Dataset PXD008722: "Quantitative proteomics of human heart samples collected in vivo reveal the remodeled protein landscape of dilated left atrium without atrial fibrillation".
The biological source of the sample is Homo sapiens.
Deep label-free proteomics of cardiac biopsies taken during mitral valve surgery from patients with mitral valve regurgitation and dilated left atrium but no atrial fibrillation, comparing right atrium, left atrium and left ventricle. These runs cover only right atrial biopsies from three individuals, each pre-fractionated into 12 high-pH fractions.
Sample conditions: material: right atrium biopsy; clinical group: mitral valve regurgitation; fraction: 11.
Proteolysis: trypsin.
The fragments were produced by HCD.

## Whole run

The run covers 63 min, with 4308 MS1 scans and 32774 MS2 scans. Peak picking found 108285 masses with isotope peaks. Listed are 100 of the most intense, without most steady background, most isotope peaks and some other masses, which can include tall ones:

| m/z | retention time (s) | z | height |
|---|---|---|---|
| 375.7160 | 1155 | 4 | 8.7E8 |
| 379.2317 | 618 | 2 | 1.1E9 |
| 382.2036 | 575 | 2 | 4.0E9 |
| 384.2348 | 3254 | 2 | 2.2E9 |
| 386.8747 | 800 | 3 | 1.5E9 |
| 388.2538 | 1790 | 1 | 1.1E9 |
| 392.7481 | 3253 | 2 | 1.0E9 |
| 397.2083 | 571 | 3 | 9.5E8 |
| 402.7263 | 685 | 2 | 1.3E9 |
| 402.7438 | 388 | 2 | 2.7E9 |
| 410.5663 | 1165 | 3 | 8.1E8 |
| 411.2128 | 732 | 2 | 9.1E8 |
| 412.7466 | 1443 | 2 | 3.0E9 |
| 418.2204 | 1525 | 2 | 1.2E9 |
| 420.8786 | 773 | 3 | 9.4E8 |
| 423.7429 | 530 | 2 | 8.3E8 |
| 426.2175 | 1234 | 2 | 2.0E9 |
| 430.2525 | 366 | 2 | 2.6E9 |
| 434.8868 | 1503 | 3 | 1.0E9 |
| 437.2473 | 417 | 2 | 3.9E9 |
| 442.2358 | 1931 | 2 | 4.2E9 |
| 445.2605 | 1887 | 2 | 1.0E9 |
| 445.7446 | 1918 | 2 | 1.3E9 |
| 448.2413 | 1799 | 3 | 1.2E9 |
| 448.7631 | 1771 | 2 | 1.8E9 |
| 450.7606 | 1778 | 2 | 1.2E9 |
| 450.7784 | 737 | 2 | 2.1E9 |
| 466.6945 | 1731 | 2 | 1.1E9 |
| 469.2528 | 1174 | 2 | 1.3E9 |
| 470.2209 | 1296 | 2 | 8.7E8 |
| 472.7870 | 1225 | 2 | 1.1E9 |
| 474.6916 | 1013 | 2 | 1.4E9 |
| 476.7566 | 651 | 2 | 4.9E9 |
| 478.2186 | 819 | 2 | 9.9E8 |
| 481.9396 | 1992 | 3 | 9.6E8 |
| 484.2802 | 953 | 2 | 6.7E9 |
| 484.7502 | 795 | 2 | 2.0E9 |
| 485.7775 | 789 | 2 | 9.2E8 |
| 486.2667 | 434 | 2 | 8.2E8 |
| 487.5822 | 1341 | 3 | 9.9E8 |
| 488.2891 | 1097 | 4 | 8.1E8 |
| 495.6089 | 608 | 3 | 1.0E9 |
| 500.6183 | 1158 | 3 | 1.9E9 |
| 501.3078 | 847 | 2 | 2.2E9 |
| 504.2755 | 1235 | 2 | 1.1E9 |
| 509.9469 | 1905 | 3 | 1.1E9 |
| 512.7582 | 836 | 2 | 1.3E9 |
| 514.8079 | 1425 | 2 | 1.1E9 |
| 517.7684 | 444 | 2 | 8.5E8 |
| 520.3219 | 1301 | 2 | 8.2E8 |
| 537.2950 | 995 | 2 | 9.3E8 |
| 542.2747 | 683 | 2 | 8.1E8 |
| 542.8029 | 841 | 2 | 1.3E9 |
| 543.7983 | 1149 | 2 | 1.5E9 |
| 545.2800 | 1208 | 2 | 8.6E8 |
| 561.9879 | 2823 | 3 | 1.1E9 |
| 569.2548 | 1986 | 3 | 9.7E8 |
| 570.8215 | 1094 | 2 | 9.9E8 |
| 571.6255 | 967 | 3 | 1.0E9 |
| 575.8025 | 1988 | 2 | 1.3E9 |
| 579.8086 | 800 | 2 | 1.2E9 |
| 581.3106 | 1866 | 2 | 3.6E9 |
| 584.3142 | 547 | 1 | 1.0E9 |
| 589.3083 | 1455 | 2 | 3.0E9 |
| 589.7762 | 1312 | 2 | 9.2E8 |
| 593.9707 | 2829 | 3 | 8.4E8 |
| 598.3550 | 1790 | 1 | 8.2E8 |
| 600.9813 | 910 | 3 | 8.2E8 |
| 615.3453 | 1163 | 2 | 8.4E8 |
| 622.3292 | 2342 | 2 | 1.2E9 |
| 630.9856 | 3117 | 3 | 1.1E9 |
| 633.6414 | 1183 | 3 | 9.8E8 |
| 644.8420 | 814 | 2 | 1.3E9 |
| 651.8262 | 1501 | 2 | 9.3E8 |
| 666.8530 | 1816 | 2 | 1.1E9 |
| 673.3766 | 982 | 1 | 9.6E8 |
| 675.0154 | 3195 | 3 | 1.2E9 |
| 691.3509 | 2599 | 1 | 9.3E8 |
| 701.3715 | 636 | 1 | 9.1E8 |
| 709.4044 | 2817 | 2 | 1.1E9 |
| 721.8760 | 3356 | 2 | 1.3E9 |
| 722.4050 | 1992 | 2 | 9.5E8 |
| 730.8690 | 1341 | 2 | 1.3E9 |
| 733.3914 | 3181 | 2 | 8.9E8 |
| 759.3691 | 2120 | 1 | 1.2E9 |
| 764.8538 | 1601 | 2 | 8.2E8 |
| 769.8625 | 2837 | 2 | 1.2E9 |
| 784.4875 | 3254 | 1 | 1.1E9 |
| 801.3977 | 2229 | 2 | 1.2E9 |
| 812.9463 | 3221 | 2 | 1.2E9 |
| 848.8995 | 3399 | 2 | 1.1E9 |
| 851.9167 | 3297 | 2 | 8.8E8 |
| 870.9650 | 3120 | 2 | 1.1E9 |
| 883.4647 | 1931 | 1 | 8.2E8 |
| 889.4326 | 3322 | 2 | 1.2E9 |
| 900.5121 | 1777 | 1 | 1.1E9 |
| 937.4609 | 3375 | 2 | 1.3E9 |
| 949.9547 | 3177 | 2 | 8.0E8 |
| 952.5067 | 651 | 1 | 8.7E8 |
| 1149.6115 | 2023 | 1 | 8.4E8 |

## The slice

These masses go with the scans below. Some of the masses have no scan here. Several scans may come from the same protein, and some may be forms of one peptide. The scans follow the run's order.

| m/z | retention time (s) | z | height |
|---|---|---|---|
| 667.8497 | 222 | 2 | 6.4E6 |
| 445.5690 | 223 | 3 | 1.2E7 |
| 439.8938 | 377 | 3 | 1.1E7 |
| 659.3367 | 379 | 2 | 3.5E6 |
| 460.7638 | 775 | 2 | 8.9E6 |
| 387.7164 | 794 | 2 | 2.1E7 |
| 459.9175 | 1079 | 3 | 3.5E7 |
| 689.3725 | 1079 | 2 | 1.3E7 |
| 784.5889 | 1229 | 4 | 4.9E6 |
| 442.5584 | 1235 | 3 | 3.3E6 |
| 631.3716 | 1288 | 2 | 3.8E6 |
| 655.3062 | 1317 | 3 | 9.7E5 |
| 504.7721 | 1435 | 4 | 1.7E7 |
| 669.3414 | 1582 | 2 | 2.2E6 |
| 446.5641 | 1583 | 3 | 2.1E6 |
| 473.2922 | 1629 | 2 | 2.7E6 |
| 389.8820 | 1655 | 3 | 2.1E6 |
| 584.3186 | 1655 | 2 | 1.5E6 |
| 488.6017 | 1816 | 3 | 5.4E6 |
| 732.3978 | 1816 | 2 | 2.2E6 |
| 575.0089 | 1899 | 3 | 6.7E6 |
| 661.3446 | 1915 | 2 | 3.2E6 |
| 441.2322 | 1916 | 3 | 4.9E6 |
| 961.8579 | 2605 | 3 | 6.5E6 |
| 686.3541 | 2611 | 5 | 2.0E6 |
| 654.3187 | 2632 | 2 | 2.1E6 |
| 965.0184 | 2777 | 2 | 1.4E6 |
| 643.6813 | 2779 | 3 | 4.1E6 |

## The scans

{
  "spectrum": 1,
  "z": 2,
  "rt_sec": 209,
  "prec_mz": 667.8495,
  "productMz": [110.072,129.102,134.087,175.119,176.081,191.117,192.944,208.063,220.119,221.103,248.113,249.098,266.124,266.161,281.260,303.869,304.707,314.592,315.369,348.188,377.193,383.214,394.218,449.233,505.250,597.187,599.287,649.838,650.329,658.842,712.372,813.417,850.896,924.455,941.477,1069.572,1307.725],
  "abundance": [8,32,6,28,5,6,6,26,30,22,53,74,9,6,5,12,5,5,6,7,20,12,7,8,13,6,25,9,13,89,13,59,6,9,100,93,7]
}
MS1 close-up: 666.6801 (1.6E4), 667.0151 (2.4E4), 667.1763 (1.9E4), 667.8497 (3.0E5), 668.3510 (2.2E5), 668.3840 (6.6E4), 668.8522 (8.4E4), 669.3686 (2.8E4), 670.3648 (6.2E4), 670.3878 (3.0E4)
Best candidate: QHKQTLSEHAR (0.99)
Fragment assignments:
175.12,y1
383.21,y3
599.29,y5
712.37,y6
813.42,y7
941.48,y8
1069.57,y9
266.12,b2
394.22,b3
924.46,y8-17
248.11,b2-18
249.10,b2-17
377.19,b3-17
505.25,b4-17
658.84,precursor-18^2+
266.16,int. HK
110.07,imm. H

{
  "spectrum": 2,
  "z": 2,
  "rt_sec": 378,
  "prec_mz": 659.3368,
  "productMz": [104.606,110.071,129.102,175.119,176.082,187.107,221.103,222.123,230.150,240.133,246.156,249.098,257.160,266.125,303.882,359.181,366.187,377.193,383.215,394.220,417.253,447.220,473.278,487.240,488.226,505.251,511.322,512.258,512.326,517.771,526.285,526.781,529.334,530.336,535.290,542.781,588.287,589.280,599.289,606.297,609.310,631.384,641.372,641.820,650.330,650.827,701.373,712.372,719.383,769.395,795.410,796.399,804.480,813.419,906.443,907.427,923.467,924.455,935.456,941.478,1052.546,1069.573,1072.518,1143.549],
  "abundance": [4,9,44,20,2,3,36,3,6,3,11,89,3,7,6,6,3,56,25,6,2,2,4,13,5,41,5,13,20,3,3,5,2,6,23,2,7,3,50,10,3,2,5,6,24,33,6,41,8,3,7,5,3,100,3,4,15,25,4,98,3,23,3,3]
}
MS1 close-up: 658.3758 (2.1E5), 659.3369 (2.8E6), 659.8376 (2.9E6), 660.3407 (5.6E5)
Relative to scan 1, the neutral mass is about 17.03 Da lighter. The peaks in common include scan 1's y1, y3, y5, y6, y7, y8 and y9. Moved by the same mass: scan 1's b2 to 249.10, b3 to 377.19.
Best candidate: [-17.0265]-QHKQTLSEHAR (0.99)
Fragment assignments:
175.12,y1
246.16,y2
383.22,y3
512.26,y4
599.29,y5
712.37,y6
813.42,y7
941.48,y8
1069.57,y9
535.29,y9^2+
249.10,b2
377.19,b3
505.25,b4
606.30,b5
719.38,b6
935.46,b8
1072.52,b9
1143.55,b10
366.19,y3-17
795.41,y7-18
796.40,y7-17
923.47,y8-18
924.46,y8-17
1052.55,y9-17
526.29,y9-18^2+
526.78,y9-17^2+
359.18,b3-18
487.24,b4-18
488.23,b4-17
588.29,b5-18
701.37,b6-18
221.10,a2
650.33,precursor-18^2+
650.83,precursor-17^2+
257.16,int. KQ
394.22,int. HKQ
110.07,imm. H

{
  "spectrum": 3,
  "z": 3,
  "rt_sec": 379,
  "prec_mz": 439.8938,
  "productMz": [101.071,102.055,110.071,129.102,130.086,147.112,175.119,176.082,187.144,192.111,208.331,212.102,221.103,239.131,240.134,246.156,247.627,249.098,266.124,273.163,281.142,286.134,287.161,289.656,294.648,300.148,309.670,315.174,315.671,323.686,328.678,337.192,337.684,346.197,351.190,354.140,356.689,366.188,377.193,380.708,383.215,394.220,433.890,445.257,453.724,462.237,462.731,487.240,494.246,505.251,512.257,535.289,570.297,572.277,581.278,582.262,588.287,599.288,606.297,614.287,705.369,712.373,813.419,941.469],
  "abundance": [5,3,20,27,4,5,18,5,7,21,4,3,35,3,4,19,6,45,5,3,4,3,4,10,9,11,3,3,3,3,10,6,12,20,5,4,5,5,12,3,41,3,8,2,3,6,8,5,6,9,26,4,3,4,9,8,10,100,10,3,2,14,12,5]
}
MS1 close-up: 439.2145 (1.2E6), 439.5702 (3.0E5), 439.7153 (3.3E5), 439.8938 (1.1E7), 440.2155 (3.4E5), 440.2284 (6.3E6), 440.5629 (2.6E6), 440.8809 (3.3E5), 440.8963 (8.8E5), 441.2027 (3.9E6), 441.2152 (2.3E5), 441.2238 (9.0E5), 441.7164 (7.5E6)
Same neutral mass as scan 2, at another charge and at about the same time. Shared peaks include scan 2's y1, y2, y3, y4, y5, y6, y7 and y9^2+.
Best candidate: [-17.0265]-QHKQTLSEHAR (0.99)
Fragment assignments:
175.12,y1
246.16,y2
383.22,y3
192.11,y3^2+
512.26,y4
599.29,y5
300.15,y5^2+
712.37,y6
356.69,y6^2+
813.42,y7
535.29,y9^2+
249.10,b2
377.19,b3
505.25,b4
606.30,b5
572.28,b10^2+
366.19,y3-17
494.25,y4-18
247.63,y4-18^2+
581.28,y5-18
582.26,y5-17
462.24,y8-18^2+
462.73,y8-17^2+
487.24,b4-18
588.29,b5-18
294.65,b5-18^2+
351.19,b6-18^2+
221.10,a2
433.89,precursor-18^3+
354.14,int. SEH
394.22,int. HKQ
101.07,imm. Q
102.06,imm. E
110.07,imm. H

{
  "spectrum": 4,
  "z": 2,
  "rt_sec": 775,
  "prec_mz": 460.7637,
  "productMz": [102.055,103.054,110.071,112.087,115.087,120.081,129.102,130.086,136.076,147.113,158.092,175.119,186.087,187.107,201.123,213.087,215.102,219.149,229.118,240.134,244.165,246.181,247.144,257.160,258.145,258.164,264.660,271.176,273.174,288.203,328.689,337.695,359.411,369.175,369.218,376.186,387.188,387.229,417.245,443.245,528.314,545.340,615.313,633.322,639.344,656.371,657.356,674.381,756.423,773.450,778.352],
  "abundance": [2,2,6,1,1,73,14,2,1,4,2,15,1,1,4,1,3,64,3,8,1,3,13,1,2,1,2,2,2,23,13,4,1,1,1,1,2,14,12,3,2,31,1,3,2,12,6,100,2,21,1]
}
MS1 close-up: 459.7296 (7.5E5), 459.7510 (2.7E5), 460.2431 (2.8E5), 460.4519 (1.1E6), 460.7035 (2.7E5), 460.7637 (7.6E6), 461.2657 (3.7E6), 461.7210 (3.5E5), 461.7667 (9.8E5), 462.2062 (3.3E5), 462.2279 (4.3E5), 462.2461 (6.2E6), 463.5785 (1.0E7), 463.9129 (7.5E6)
Best candidate: FVEKEIR (0.99)
Fragment assignments:
175.12,y1
288.20,y2
417.25,y3
545.34,y4
273.17,y4^2+
674.38,y5
337.70,y5^2+
773.45,y6
387.23,y6^2+
247.14,b2
376.19,b3
633.32,b5
158.09,y1-17
271.18,y2-17
528.31,y4-17
264.66,y4-17^2+
656.37,y5-18
657.36,y5-17
328.69,y5-18^2+
756.42,y6-17
615.31,b5-18
219.15,a2
201.12,int. VE-28
229.12,int. VE
240.13,int. EK-18
258.15,int. EK
369.18,int. EKE-18
387.19,int. EKE
102.06,imm. E
112.09,imm. R-17
120.08,imm. F

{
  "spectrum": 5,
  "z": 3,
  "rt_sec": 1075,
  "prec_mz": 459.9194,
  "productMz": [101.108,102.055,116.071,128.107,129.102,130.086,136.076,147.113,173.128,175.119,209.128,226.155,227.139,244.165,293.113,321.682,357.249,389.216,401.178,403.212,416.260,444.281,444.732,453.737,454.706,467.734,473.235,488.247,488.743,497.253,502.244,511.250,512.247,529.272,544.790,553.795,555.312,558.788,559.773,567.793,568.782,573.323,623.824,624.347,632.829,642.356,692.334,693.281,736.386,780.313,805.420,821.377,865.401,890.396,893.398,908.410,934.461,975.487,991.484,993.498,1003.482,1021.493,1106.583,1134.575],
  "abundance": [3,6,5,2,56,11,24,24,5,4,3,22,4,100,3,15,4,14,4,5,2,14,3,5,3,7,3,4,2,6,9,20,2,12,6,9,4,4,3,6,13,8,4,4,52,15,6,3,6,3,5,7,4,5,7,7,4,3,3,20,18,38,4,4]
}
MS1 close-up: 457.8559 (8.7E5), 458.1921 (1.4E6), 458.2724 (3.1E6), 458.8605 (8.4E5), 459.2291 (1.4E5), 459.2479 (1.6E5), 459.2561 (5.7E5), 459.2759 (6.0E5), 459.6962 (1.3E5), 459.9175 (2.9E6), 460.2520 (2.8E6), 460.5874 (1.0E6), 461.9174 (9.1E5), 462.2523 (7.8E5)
Best candidate: IKREDYESLPK (0.99)
Fragment assignments:
147.11,y1
244.17,y2
357.25,y3
444.28,y4
573.32,y5
736.39,y6
568.78,y9^2+
632.83,y10^2+
642.36,b5
321.68,b5^2+
805.42,b6
403.21,b6^2+
934.46,b7
467.73,b7^2+
1021.49,b8
511.25,b8^2+
1134.58,b9
567.79,b9^2+
129.10,y1-18
130.09,y1-17
226.16,y2-18
227.14,y2-17
555.31,y5-18
559.77,y9-18^2+
623.82,y10-18^2+
624.35,b5-18
1003.48,b8-18
502.24,b8-18^2+
558.79,b9-18^2+
993.50,a8
1106.58,a9
293.11,int. YE
401.18,int. RED
529.27,int. KRED
101.11,imm. K
102.06,imm. E
136.08,imm. Y

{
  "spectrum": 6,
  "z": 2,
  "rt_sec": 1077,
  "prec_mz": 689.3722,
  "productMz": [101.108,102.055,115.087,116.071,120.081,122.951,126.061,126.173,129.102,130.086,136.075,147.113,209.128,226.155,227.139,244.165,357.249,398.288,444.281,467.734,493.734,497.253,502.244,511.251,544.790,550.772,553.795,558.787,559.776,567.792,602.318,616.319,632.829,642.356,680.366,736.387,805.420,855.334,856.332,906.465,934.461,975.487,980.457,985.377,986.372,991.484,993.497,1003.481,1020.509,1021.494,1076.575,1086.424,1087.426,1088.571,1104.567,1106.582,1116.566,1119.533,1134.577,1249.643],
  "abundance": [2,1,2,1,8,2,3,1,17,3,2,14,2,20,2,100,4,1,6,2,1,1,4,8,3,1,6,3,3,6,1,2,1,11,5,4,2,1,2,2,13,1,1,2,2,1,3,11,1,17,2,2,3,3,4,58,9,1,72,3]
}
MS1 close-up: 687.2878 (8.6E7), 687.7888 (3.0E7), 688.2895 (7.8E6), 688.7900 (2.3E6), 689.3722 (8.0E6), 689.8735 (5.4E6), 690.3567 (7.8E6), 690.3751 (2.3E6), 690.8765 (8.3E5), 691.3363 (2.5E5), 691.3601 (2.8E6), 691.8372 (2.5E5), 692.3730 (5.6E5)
Same neutral mass as scan 5, at another charge and at about the same time. The peaks in common include scan 5's b9, b9^2+, y1, y2, y3, y4, y6 and y10^2+.
Best candidate: IKREDYESLPK (0.99)
Fragment assignments:
147.11,y1
244.17,y2
357.25,y3
444.28,y4
736.39,y6
980.46,y8
632.83,y10^2+
398.29,b3
642.36,b5
805.42,b6
934.46,b7
467.73,b7^2+
1021.49,b8
511.25,b8^2+
1134.58,b9
567.79,b9^2+
616.32,b10^2+
129.10,y1-18
130.09,y1-17
226.16,y2-18
227.14,y2-17
1119.53,y9-17
559.78,y9-18^2+
1003.48,b8-18
502.24,b8-18^2+
1116.57,b9-18
558.79,b9-18^2+
906.47,a7
993.50,a8
1106.58,a9
680.37,precursor-18^2+
101.11,imm. K
102.06,imm. E
136.08,imm. Y

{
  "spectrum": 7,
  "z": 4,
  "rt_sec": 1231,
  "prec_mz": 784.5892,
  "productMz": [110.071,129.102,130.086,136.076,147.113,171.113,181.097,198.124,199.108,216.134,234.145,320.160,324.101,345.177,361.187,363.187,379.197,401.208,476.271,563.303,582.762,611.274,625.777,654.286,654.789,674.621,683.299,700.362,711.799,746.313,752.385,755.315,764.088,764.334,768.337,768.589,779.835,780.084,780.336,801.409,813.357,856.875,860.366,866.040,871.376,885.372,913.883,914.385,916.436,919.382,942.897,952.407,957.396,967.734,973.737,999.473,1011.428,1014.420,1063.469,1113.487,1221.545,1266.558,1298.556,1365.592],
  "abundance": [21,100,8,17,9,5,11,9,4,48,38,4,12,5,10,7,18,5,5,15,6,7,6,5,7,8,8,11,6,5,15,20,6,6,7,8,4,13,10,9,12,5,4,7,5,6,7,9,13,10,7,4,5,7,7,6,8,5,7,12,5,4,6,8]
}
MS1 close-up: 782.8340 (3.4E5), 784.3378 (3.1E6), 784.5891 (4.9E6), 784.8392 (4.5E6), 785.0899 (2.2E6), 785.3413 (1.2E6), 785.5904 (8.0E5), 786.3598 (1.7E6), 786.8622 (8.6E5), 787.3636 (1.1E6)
Best candidate: SKYC[+57.0215]TETSGVHGDSPYGSGTM[+15.9949]DTHSLESK with an M+1 precursor (0.99)
Fragment assignments:
147.11,y1
234.15,y2
363.19,y3
476.27,y4
563.30,y5
700.36,y6
801.41,y7
401.21,y7^2+
916.44,y8
1063.47,y9
582.76,y10^2+
1221.55,y11
611.27,y11^2+
654.79,y12^2+
1365.59,y13
683.30,y13^2+
813.36,y15^2+
856.88,y16^2+
914.39,y17^2+
942.90,y18^2+
1011.43,y19^2+
674.62,y19^3+
1298.56,y25^2+
866.04,y25^3+
919.38,y26^3+
973.74,y27^3+
216.13,b2
379.20,b3
957.40,b8
1014.42,b9
1113.49,b10
625.78,b11^2+
654.29,b12^2+
711.80,b13^2+
755.32,b14^2+
885.37,b16^2+
913.88,b17^2+
967.73,b27^3+
129.10,y1-18
130.09,y1-17
345.18,y3-18
999.47,y9-64
1266.56,y25-64^2+
198.12,b2-18
199.11,b2-17
361.19,b3-18
181.10,b3-18^2+
746.31,b14-18^2+
768.34,precursor-64^4+
779.84,precursor-18^4+
780.08,precursor-17^4+
324.10,int. YC[+57.0215]
110.07,imm. H
136.08,imm. Y
768.59,precursor-64^4+ iso1
780.34,precursor-17^4+ iso1

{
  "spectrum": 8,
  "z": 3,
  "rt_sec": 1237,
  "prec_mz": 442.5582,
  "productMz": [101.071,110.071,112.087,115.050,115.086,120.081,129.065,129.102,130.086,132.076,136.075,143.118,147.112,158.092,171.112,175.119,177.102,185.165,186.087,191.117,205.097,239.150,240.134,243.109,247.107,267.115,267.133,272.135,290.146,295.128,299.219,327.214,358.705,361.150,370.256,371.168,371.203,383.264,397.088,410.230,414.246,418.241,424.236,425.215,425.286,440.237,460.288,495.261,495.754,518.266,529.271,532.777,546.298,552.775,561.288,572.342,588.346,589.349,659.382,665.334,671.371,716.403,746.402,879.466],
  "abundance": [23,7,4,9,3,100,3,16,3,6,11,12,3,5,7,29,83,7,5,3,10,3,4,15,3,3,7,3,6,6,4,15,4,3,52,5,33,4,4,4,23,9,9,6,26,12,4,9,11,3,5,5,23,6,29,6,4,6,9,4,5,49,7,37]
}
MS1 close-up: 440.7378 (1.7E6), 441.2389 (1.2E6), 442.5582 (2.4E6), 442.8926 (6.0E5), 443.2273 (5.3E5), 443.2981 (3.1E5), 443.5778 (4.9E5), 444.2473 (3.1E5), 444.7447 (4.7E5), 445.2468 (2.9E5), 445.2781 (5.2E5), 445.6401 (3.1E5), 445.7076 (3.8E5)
Best candidate: GFGGQYGIQKDR (0.99)
Fragment assignments:
175.12,y1
290.15,y2
418.24,y3
546.30,y4
659.38,y5
716.40,y6
358.71,y6^2+
879.47,y7
440.24,y7^2+
532.78,y9^2+
561.29,y10^2+
205.10,b2
158.09,y1-17
272.14,y2-18
529.27,y4-17
495.26,y8-18^2+
495.75,y8-17^2+
552.78,y10-17^2+
177.10,a2
115.05,int. GG
143.12,int. GI-28
171.11,int. GI
186.09,int. GQ
243.11,int. GGQ
101.07,imm. Q
112.09,imm. R-17
120.08,imm. F
136.08,imm. Y

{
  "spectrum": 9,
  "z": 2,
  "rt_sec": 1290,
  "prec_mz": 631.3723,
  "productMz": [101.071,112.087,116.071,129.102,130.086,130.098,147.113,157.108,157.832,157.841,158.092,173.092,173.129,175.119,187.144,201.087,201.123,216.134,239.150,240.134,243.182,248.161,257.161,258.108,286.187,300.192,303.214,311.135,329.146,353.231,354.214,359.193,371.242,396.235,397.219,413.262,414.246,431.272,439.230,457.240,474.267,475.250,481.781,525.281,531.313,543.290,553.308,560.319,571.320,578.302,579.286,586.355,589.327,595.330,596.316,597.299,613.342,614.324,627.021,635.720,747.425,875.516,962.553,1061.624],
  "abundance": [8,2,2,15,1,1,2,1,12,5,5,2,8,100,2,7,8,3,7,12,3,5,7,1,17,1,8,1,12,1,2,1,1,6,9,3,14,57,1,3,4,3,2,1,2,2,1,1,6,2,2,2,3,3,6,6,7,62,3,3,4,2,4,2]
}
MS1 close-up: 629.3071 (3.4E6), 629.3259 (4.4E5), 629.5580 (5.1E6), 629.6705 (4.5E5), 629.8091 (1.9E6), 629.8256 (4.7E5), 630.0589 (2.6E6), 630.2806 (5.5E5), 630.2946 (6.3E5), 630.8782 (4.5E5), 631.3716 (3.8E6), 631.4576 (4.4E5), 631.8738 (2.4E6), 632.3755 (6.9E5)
Best candidate: SLVSKGTLVQ[+0.9840]TK (0.80)
Fragment assignments:
147.11,y1
248.16,y2
747.43,y7
875.52,y8
962.55,y9
481.78,y9^2+
1061.62,y10
531.31,y10^2+
201.12,b2
300.19,b3
129.10,y1-18
130.09,y1-17
359.19,y3-18
173.13,a2

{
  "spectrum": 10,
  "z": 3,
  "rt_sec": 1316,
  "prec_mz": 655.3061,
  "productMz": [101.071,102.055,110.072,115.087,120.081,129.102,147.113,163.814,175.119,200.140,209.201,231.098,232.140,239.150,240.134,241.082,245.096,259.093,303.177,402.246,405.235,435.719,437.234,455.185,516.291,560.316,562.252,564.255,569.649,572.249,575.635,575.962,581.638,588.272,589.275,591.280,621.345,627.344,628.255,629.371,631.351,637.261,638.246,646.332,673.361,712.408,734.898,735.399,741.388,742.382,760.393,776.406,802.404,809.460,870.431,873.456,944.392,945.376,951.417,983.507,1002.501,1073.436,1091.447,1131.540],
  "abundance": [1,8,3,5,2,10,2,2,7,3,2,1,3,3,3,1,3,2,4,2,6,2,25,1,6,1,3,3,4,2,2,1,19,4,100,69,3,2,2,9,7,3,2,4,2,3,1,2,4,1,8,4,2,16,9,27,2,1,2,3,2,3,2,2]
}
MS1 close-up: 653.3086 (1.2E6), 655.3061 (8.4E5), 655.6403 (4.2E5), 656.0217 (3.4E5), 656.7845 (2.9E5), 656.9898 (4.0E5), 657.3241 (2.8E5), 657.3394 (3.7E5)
Best candidate: QKN[+0.9840]GDTSTEEPM[+15.9949]LNVQR (0.90)
Fragment assignments:
175.12,y1
303.18,y2
402.25,y3
516.29,y4
629.37,y5
776.41,y6
873.46,y7
437.23,y7^2+
1002.50,y8
1131.54,y9
1091.45,b10
712.41,y6-64
809.46,y7-64
405.24,y7-64^2+
239.15,b2-18
240.13,b2-17
628.26,b6-17
944.39,b9-18
945.38,b9-17
1073.44,b10-18
101.07,a1
102.06,imm. E

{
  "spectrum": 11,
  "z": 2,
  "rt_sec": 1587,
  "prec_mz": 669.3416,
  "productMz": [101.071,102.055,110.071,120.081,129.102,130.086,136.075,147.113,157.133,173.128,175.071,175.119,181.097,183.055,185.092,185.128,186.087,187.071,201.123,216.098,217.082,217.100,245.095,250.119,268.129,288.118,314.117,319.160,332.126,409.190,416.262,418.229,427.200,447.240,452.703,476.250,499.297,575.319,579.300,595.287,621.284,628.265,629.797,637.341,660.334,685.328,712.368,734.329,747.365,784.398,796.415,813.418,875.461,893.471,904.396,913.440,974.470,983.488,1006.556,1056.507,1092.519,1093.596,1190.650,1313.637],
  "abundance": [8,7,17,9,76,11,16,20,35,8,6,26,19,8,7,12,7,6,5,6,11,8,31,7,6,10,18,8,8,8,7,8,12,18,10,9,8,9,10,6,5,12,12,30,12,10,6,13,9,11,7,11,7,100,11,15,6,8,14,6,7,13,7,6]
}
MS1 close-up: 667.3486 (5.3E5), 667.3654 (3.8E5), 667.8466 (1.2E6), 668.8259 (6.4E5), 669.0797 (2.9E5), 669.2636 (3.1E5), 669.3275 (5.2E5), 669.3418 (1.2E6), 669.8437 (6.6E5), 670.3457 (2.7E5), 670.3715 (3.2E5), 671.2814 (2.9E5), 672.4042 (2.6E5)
Best candidate: M[+15.9949]PSLPSYKVGDK (0.99)
Fragment assignments:
147.11,y1
319.16,y3
418.23,y4
796.42,y7
893.47,y8
447.24,y8^2+
1006.56,y9
1093.60,y10
1190.65,y11
245.10,b2
332.13,b3
129.10,y1-18
130.09,y1-17
875.46,y8-18
181.10,b2-64
268.13,b3-64
314.12,b3-18
427.20,b4-18
217.10,a2
637.34,precursor-64^2+
660.33,precursor-18^2+
476.25,int. PSYK
575.32,int. PSYKV
136.08,imm. Y

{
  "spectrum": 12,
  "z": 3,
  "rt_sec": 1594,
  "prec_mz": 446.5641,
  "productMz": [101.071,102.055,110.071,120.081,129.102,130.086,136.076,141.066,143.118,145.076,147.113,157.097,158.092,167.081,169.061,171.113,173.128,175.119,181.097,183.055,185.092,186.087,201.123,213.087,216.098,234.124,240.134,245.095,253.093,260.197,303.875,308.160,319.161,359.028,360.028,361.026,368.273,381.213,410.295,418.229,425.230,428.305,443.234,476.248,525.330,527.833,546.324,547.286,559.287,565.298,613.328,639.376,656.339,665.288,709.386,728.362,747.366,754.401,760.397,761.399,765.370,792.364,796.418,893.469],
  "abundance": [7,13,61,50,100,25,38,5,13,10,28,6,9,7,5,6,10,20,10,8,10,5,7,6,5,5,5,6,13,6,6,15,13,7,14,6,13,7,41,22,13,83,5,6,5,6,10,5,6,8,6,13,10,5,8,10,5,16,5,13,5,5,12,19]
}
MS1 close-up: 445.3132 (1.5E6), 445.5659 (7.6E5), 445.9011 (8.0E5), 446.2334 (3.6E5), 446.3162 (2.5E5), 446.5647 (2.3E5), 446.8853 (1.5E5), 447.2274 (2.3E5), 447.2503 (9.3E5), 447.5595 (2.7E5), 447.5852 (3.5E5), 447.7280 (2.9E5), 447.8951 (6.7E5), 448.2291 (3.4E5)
Same neutral mass as scan 11, at another charge and at about the same time. Recurring here: that scan's b2, y1, y3, y4, y7 and y8.
Best candidate: M[+15.9949]PSLPSYKVGDK (0.99)
Fragment assignments:
147.11,y1
319.16,y3
418.23,y4
546.32,y5
709.39,y6
796.42,y7
893.47,y8
245.10,b2
792.36,b7
129.10,y1-18
130.09,y1-17
181.10,b2-64
381.21,b4-64
565.30,b6-64
728.36,b7-64
425.23,precursor-64^3+
476.25,int. PSYK
136.08,imm. Y

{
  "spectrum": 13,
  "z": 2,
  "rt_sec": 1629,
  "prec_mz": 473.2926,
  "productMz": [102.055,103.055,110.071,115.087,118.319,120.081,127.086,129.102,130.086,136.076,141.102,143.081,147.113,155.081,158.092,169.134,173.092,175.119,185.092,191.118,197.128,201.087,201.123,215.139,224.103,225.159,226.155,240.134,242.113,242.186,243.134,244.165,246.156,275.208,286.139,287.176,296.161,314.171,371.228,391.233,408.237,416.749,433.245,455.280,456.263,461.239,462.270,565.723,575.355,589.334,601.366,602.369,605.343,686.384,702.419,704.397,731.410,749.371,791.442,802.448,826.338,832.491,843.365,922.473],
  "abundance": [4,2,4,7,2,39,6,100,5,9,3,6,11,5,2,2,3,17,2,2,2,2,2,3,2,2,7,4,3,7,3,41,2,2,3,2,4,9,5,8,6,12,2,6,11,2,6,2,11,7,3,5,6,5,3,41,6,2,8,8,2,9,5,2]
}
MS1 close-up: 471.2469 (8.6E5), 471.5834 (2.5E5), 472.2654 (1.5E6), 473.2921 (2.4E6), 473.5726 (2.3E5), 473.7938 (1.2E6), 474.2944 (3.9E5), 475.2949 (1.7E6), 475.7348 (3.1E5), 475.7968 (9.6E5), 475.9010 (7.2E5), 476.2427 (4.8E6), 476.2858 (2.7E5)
Best candidate: LKEIAFPK (0.99)
Fragment assignments:
147.11,y1
244.17,y2
391.23,y3
462.27,y4
575.36,y5
704.40,y6
832.49,y7
416.75,y7^2+
242.19,b2
371.23,b3
702.42,b6
129.10,y1-18
130.09,y1-17
226.16,y2-18
686.38,y6-18
408.24,y7-17^2+
225.16,b2-17
215.14,int. EI-28
243.13,int. EI
296.16,int. EIA-18
314.17,int. EIA
461.24,int. EIAF
102.06,imm. E
120.08,imm. F

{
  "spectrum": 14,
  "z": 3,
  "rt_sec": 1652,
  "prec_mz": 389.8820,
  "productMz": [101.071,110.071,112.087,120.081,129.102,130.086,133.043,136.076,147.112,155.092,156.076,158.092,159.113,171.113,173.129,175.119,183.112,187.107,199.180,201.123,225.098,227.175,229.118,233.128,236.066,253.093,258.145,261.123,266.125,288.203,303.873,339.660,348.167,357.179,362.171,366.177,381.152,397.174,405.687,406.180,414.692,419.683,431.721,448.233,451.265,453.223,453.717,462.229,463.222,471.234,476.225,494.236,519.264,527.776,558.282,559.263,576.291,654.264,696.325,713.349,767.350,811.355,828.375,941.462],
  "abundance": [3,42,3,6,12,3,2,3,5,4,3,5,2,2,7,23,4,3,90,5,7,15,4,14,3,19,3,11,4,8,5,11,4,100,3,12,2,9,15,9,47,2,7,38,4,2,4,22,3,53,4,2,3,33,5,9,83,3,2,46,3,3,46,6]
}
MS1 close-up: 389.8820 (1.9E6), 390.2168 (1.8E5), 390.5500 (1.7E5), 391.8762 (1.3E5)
Best candidate: LLLDHQC[+57.0215]LR (0.99)
Fragment assignments:
175.12,y1
288.20,y2
448.23,y3
576.29,y4
713.35,y5
357.18,y5^2+
828.38,y6
414.69,y6^2+
941.46,y7
471.23,y7^2+
527.78,y8^2+
227.18,b2
158.09,y1-17
558.28,y4-18
559.26,y4-17
696.33,y5-17
811.36,y6-17
405.69,y6-18^2+
406.18,y6-17^2+
462.23,y7-18^2+
519.26,y8-17^2+
199.18,a2
201.12,int. LD-28
225.10,int. DH-28
229.12,int. LD
253.09,int. DH
266.13,int. HQ
366.18,int. LDH
381.15,int. DHQ
494.24,int. LDHQ
101.07,imm. Q
110.07,imm. H
112.09,imm. R-17
133.04,imm. C(cam)

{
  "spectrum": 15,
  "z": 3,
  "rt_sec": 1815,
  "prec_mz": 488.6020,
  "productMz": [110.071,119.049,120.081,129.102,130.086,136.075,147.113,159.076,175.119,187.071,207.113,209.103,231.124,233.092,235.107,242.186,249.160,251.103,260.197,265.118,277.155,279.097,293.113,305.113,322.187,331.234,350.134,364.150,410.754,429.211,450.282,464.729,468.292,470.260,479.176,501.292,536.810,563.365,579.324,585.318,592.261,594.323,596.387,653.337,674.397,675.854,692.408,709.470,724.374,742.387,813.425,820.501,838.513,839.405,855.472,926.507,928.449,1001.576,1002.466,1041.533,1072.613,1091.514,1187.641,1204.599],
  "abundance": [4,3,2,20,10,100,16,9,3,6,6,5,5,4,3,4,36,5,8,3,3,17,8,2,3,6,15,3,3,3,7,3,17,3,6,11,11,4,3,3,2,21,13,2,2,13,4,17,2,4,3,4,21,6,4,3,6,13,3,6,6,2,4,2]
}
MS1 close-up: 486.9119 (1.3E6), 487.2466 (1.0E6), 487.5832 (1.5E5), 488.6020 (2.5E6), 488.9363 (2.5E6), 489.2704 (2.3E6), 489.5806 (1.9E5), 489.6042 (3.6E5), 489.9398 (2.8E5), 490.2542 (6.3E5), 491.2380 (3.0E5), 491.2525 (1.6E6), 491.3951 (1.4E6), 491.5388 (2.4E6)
Best candidate: LYDAYELKHALK (0.99)
Fragment assignments:
147.11,y1
260.20,y2
331.23,y3
468.29,y4
596.39,y5
709.47,y6
838.51,y7
1001.58,y8
501.29,y8^2+
1072.61,y9
536.81,y9^2+
1187.64,y10
594.32,y10^2+
675.85,y11^2+
277.16,b2
1204.60,b10
129.10,y1-18
130.09,y1-17
242.19,y2-18
450.28,y4-18
820.50,y7-18
410.75,y7-18^2+
585.32,y10-18^2+
249.16,a2
159.08,int. DA-28
187.07,int. DA
207.11,int. AY-28
209.10,int. HA
235.11,int. AY
251.10,int. YD-28
265.12,int. YE-28
279.10,int. YD
293.11,int. YE
322.19,int. HAL
350.13,int. YDA
364.15,int. AYE
479.18,int. DAYE
110.07,imm. H
136.08,imm. Y

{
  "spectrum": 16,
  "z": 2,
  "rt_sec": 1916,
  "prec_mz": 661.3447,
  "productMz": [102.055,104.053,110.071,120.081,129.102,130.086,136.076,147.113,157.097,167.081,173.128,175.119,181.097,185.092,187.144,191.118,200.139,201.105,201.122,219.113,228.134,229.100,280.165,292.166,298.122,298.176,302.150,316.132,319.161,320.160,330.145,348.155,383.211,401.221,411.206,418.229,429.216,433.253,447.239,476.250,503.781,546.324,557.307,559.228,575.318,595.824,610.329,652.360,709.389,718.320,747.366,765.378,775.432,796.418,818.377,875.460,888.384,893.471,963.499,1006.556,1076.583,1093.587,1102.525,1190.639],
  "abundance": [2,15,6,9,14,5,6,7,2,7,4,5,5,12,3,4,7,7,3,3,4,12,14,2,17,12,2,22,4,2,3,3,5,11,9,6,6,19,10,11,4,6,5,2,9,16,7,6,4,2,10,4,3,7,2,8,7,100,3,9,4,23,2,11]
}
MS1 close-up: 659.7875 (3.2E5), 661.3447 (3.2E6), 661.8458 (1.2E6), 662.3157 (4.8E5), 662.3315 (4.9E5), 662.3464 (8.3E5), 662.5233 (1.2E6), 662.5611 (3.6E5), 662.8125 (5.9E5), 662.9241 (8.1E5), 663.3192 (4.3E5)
Against scan 11, the neutral mass is about 15.99 Da lighter. Shared peaks include scan 11's y3, y4, y7, y8, y8^2+, y9, y10 and y11. Moved by the same mass: scan 11's b2 to 229.10, b3 to 316.13.
Best candidate: MPSLPSYKVGDK (0.99)
Fragment assignments:
147.11,y1
319.16,y3
418.23,y4
546.32,y5
709.39,y6
796.42,y7
893.47,y8
447.24,y8^2+
1006.56,y9
503.78,y9^2+
1093.59,y10
1190.64,y11
595.82,y11^2+
229.10,b2
316.13,b3
429.22,b4
129.10,y1-18
130.09,y1-17
875.46,y8-18
298.12,b3-18
411.21,b4-18
201.11,a2
401.22,a4
157.10,int. VG
167.08,int. PS-18
173.13,int. SL-28
185.09,int. PS
201.12,int. SL
280.17,int. PSL-18
292.17,int. YK
298.18,int. PSL
330.15,int. PSY-18
348.16,int. PSY
476.25,int. PSYK
575.32,int. PSYKV
104.05,imm. M
136.08,imm. Y

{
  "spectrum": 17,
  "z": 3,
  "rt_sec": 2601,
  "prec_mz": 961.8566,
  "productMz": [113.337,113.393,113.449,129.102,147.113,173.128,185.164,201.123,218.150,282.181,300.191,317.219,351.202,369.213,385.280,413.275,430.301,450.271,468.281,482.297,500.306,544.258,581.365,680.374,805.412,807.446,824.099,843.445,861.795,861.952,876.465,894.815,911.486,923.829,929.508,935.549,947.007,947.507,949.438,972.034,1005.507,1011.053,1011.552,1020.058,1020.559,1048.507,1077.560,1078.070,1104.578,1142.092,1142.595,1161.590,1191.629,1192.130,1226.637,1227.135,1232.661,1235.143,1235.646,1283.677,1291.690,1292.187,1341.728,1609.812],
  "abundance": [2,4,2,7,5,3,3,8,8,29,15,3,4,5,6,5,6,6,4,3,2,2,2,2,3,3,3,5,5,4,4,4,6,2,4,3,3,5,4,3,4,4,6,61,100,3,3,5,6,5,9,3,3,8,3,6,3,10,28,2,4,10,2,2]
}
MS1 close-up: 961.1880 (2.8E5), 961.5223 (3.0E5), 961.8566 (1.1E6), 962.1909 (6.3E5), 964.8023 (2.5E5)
Best candidate: LSVISVEDPPQRTAGVKVETTEDLVAK with an M+2 precursor (0.98)
Fragment assignments:
147.11,y1
218.15,y2
317.22,y3
430.30,y4
876.47,y8
1005.51,y9
1104.58,y10
1232.66,y11
1020.06,y19^2+
1142.09,y21^2+
1191.63,y22^2+
1235.14,y23^2+
1291.69,y24^2+
201.12,b2
300.19,b3
413.28,b4
500.31,b5
843.45,b8
1226.64,b23^2+
129.10,y1-18
1011.05,y19-18^2+
1011.55,y19-17^2+
282.18,b3-18
482.30,b5-18
581.37,b6-18
173.13,a2
385.28,a4
1020.56,y19^2+ iso1
1142.60,y21^2+ iso1
1192.13,y22^2+ iso1
1227.14,b23^2+ iso1
1235.65,y23^2+ iso1
1292.19,y24^2+ iso1

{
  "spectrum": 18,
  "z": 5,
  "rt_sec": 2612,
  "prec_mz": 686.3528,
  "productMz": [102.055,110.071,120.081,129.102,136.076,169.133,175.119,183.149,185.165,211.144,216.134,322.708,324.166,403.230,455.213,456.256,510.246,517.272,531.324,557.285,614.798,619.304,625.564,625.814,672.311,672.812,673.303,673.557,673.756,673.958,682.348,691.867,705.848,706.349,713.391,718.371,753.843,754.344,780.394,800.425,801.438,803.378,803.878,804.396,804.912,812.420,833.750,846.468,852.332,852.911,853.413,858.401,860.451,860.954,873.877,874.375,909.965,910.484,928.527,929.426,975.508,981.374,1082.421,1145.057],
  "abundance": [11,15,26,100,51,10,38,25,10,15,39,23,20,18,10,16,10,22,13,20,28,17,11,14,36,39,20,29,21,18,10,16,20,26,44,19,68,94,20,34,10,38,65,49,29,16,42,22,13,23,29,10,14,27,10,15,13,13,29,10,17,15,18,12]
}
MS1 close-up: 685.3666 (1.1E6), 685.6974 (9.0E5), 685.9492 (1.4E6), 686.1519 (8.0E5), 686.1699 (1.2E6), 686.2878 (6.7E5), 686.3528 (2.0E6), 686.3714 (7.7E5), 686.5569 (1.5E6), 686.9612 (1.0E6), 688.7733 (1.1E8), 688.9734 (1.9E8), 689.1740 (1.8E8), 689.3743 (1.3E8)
Best candidate: TRGTTPVSKPLEDIEARPDM[+15.9949]Q[+0.9840]LESDLKLDR (0.25) / TRGTTPVSKPLEDIEARPDM[+15.9949]QLESDLKLDR with an M+1 precursor (0.10)
Fragment assignments (top candidate):
175.12,y1
403.23,y3
531.32,y4
322.71,y5^2+
846.47,y7
975.51,y8
517.27,b5
713.39,b7
800.43,b8
928.53,b9
691.87,b13^2+
673.56,precursor-64^5+
102.06,imm. E
673.76,precursor-64^5+ iso1
673.96,precursor-64^5+ iso2

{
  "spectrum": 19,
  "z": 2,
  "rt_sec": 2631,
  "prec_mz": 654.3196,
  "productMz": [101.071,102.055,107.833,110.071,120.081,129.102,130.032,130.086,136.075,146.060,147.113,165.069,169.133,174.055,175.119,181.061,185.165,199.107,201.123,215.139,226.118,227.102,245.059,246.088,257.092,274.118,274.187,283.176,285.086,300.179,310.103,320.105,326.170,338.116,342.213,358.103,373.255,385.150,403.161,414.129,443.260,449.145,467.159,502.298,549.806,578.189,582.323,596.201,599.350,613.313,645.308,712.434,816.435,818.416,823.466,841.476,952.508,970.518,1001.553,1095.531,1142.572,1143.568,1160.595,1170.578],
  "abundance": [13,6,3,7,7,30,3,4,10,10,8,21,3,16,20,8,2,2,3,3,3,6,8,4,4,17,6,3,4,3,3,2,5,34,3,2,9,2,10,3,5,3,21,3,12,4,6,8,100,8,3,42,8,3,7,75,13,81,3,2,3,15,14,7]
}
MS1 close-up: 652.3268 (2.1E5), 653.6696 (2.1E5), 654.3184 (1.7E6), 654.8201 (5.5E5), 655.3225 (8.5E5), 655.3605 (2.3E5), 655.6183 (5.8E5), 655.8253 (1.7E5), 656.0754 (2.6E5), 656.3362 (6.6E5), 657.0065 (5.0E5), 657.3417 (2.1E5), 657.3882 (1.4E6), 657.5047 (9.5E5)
Best candidate: M[+15.9949]W[+3.9949]EELPEVVR (0.90)
Fragment assignments:
175.12,y1
274.19,y2
373.26,y3
502.30,y4
599.35,y5
300.18,y5^2+
712.43,y6
841.48,y7
970.52,y8
1160.60,y9
338.12,b2
467.16,b3
596.20,b4
582.32,y5-17
823.47,y7-18
952.51,y8-18
1142.57,y9-18
1143.57,y9-17
274.12,b2-64
320.11,b2-18
403.16,b3-64
449.15,b3-18
578.19,b4-18
645.31,precursor-18^2+
199.11,int. PE-28
227.10,int. PE
326.17,int. PEV
102.06,imm. E

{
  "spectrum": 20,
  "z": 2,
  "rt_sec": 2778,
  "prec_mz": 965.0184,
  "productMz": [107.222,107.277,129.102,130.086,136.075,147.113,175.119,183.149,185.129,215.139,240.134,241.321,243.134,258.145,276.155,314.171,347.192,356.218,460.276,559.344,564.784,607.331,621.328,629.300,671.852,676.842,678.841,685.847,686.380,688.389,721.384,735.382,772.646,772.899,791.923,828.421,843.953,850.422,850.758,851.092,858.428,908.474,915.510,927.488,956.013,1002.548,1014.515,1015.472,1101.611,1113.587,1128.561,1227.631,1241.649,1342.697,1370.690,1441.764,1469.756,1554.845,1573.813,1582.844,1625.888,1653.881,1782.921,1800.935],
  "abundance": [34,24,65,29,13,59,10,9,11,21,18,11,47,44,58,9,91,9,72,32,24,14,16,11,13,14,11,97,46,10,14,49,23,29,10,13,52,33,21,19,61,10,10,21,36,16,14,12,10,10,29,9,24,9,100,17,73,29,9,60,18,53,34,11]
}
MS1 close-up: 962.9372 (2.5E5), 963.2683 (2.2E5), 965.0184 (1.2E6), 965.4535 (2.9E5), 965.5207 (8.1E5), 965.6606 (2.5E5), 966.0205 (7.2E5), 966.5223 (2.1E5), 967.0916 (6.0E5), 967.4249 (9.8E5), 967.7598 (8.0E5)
Best candidate: LELSDNRVSGGLEVLAEK (0.99)
Fragment assignments:
147.11,y1
276.16,y2
347.19,y3
460.28,y4
559.34,y5
688.39,y6
915.51,y9
1002.55,y10
1101.61,y11
686.38,y13^2+
1573.81,y15
843.95,y16^2+
908.47,y17^2+
243.13,b2
356.22,b3
828.42,b7
927.49,b8
1014.52,b9
1128.56,b11
564.78,b11^2+
1241.65,b12
621.33,b12^2+
1370.69,b13
685.85,b13^2+
1469.76,b14
735.38,b14^2+
1582.84,b15
791.92,b15^2+
1653.88,b16
1782.92,b17
129.10,y1-18
130.09,y1-17
258.15,y2-18
676.84,b13-18^2+
215.14,a2
1342.70,a13
1441.76,a14
1554.85,a15
1625.89,a16
956.01,precursor-18^2+
185.13,int. LA
314.17,int. LAE

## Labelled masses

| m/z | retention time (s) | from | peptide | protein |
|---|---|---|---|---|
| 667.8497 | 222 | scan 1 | QHKQTLSEHAR | COQ8A |
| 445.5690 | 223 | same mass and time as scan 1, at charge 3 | QHKQTLSEHAR | COQ8A |
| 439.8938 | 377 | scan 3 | [-17.0265]-QHKQTLSEHAR | COQ8A |
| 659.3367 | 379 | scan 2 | [-17.0265]-QHKQTLSEHAR | COQ8A |
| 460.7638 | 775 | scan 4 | FVEKEIR | ATP6V0A1 |
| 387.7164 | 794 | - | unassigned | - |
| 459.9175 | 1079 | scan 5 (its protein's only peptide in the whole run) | IKREDYESLPK | SAMHD1 (rests on one peptide) |
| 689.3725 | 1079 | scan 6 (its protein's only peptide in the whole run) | IKREDYESLPK | SAMHD1 (rests on one peptide) |
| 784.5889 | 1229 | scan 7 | SKYC[+57.0215]TETSGVHGDSPYGSGTM[+15.9949]DTHSLESK with an M+1 precursor | SVIL |
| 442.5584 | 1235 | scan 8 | GFGGQYGIQKDR | HCLS1 |
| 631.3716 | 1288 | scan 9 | SLVSKGTLVQ[+0.9840]TK (uncertain) | H1-3 (or a close relative), if the peptide is right |
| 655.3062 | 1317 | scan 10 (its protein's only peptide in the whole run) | QKN[+0.9840]GDTSTEEPM[+15.9949]LNVQR | MRPS34 (rests on one peptide) |
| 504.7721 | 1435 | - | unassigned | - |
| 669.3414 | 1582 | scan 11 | M[+15.9949]PSLPSYKVGDK | TKT |
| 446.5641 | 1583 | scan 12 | M[+15.9949]PSLPSYKVGDK | TKT |
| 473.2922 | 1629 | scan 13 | LKEIAFPK | STAMBP |
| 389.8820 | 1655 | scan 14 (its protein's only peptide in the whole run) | LLLDHQC[+57.0215]LR | HERPUD1 (rests on one peptide) |
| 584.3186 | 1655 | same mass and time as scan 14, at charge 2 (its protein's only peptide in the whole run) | LLLDHQC[+57.0215]LR | HERPUD1 (rests on one peptide) |
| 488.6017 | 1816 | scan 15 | LYDAYELKHALK | ANXA5 |
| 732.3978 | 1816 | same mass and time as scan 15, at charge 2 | LYDAYELKHALK | ANXA5 |
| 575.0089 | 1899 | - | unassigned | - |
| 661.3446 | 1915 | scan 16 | MPSLPSYKVGDK | TKT |
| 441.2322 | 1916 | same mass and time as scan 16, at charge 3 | MPSLPSYKVGDK | TKT |
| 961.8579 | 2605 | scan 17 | LSVISVEDPPQRTAGVKVETTEDLVAK with an M+2 precursor | ETFB |
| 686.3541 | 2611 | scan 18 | TRGTTPVSKPLEDIEARPDM[+15.9949]Q[+0.9840]LESDLKLDR (only a guess) | SVIL, if the peptide is right |
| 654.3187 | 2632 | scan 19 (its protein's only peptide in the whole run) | M[+15.9949]W[+3.9949]EELPEVVR | BDH1 (rests on one peptide) |
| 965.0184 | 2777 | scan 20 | LELSDNRVSGGLEVLAEK | ANP32A |
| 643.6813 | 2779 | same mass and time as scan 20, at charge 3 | LELSDNRVSGGLEVLAEK | ANP32A |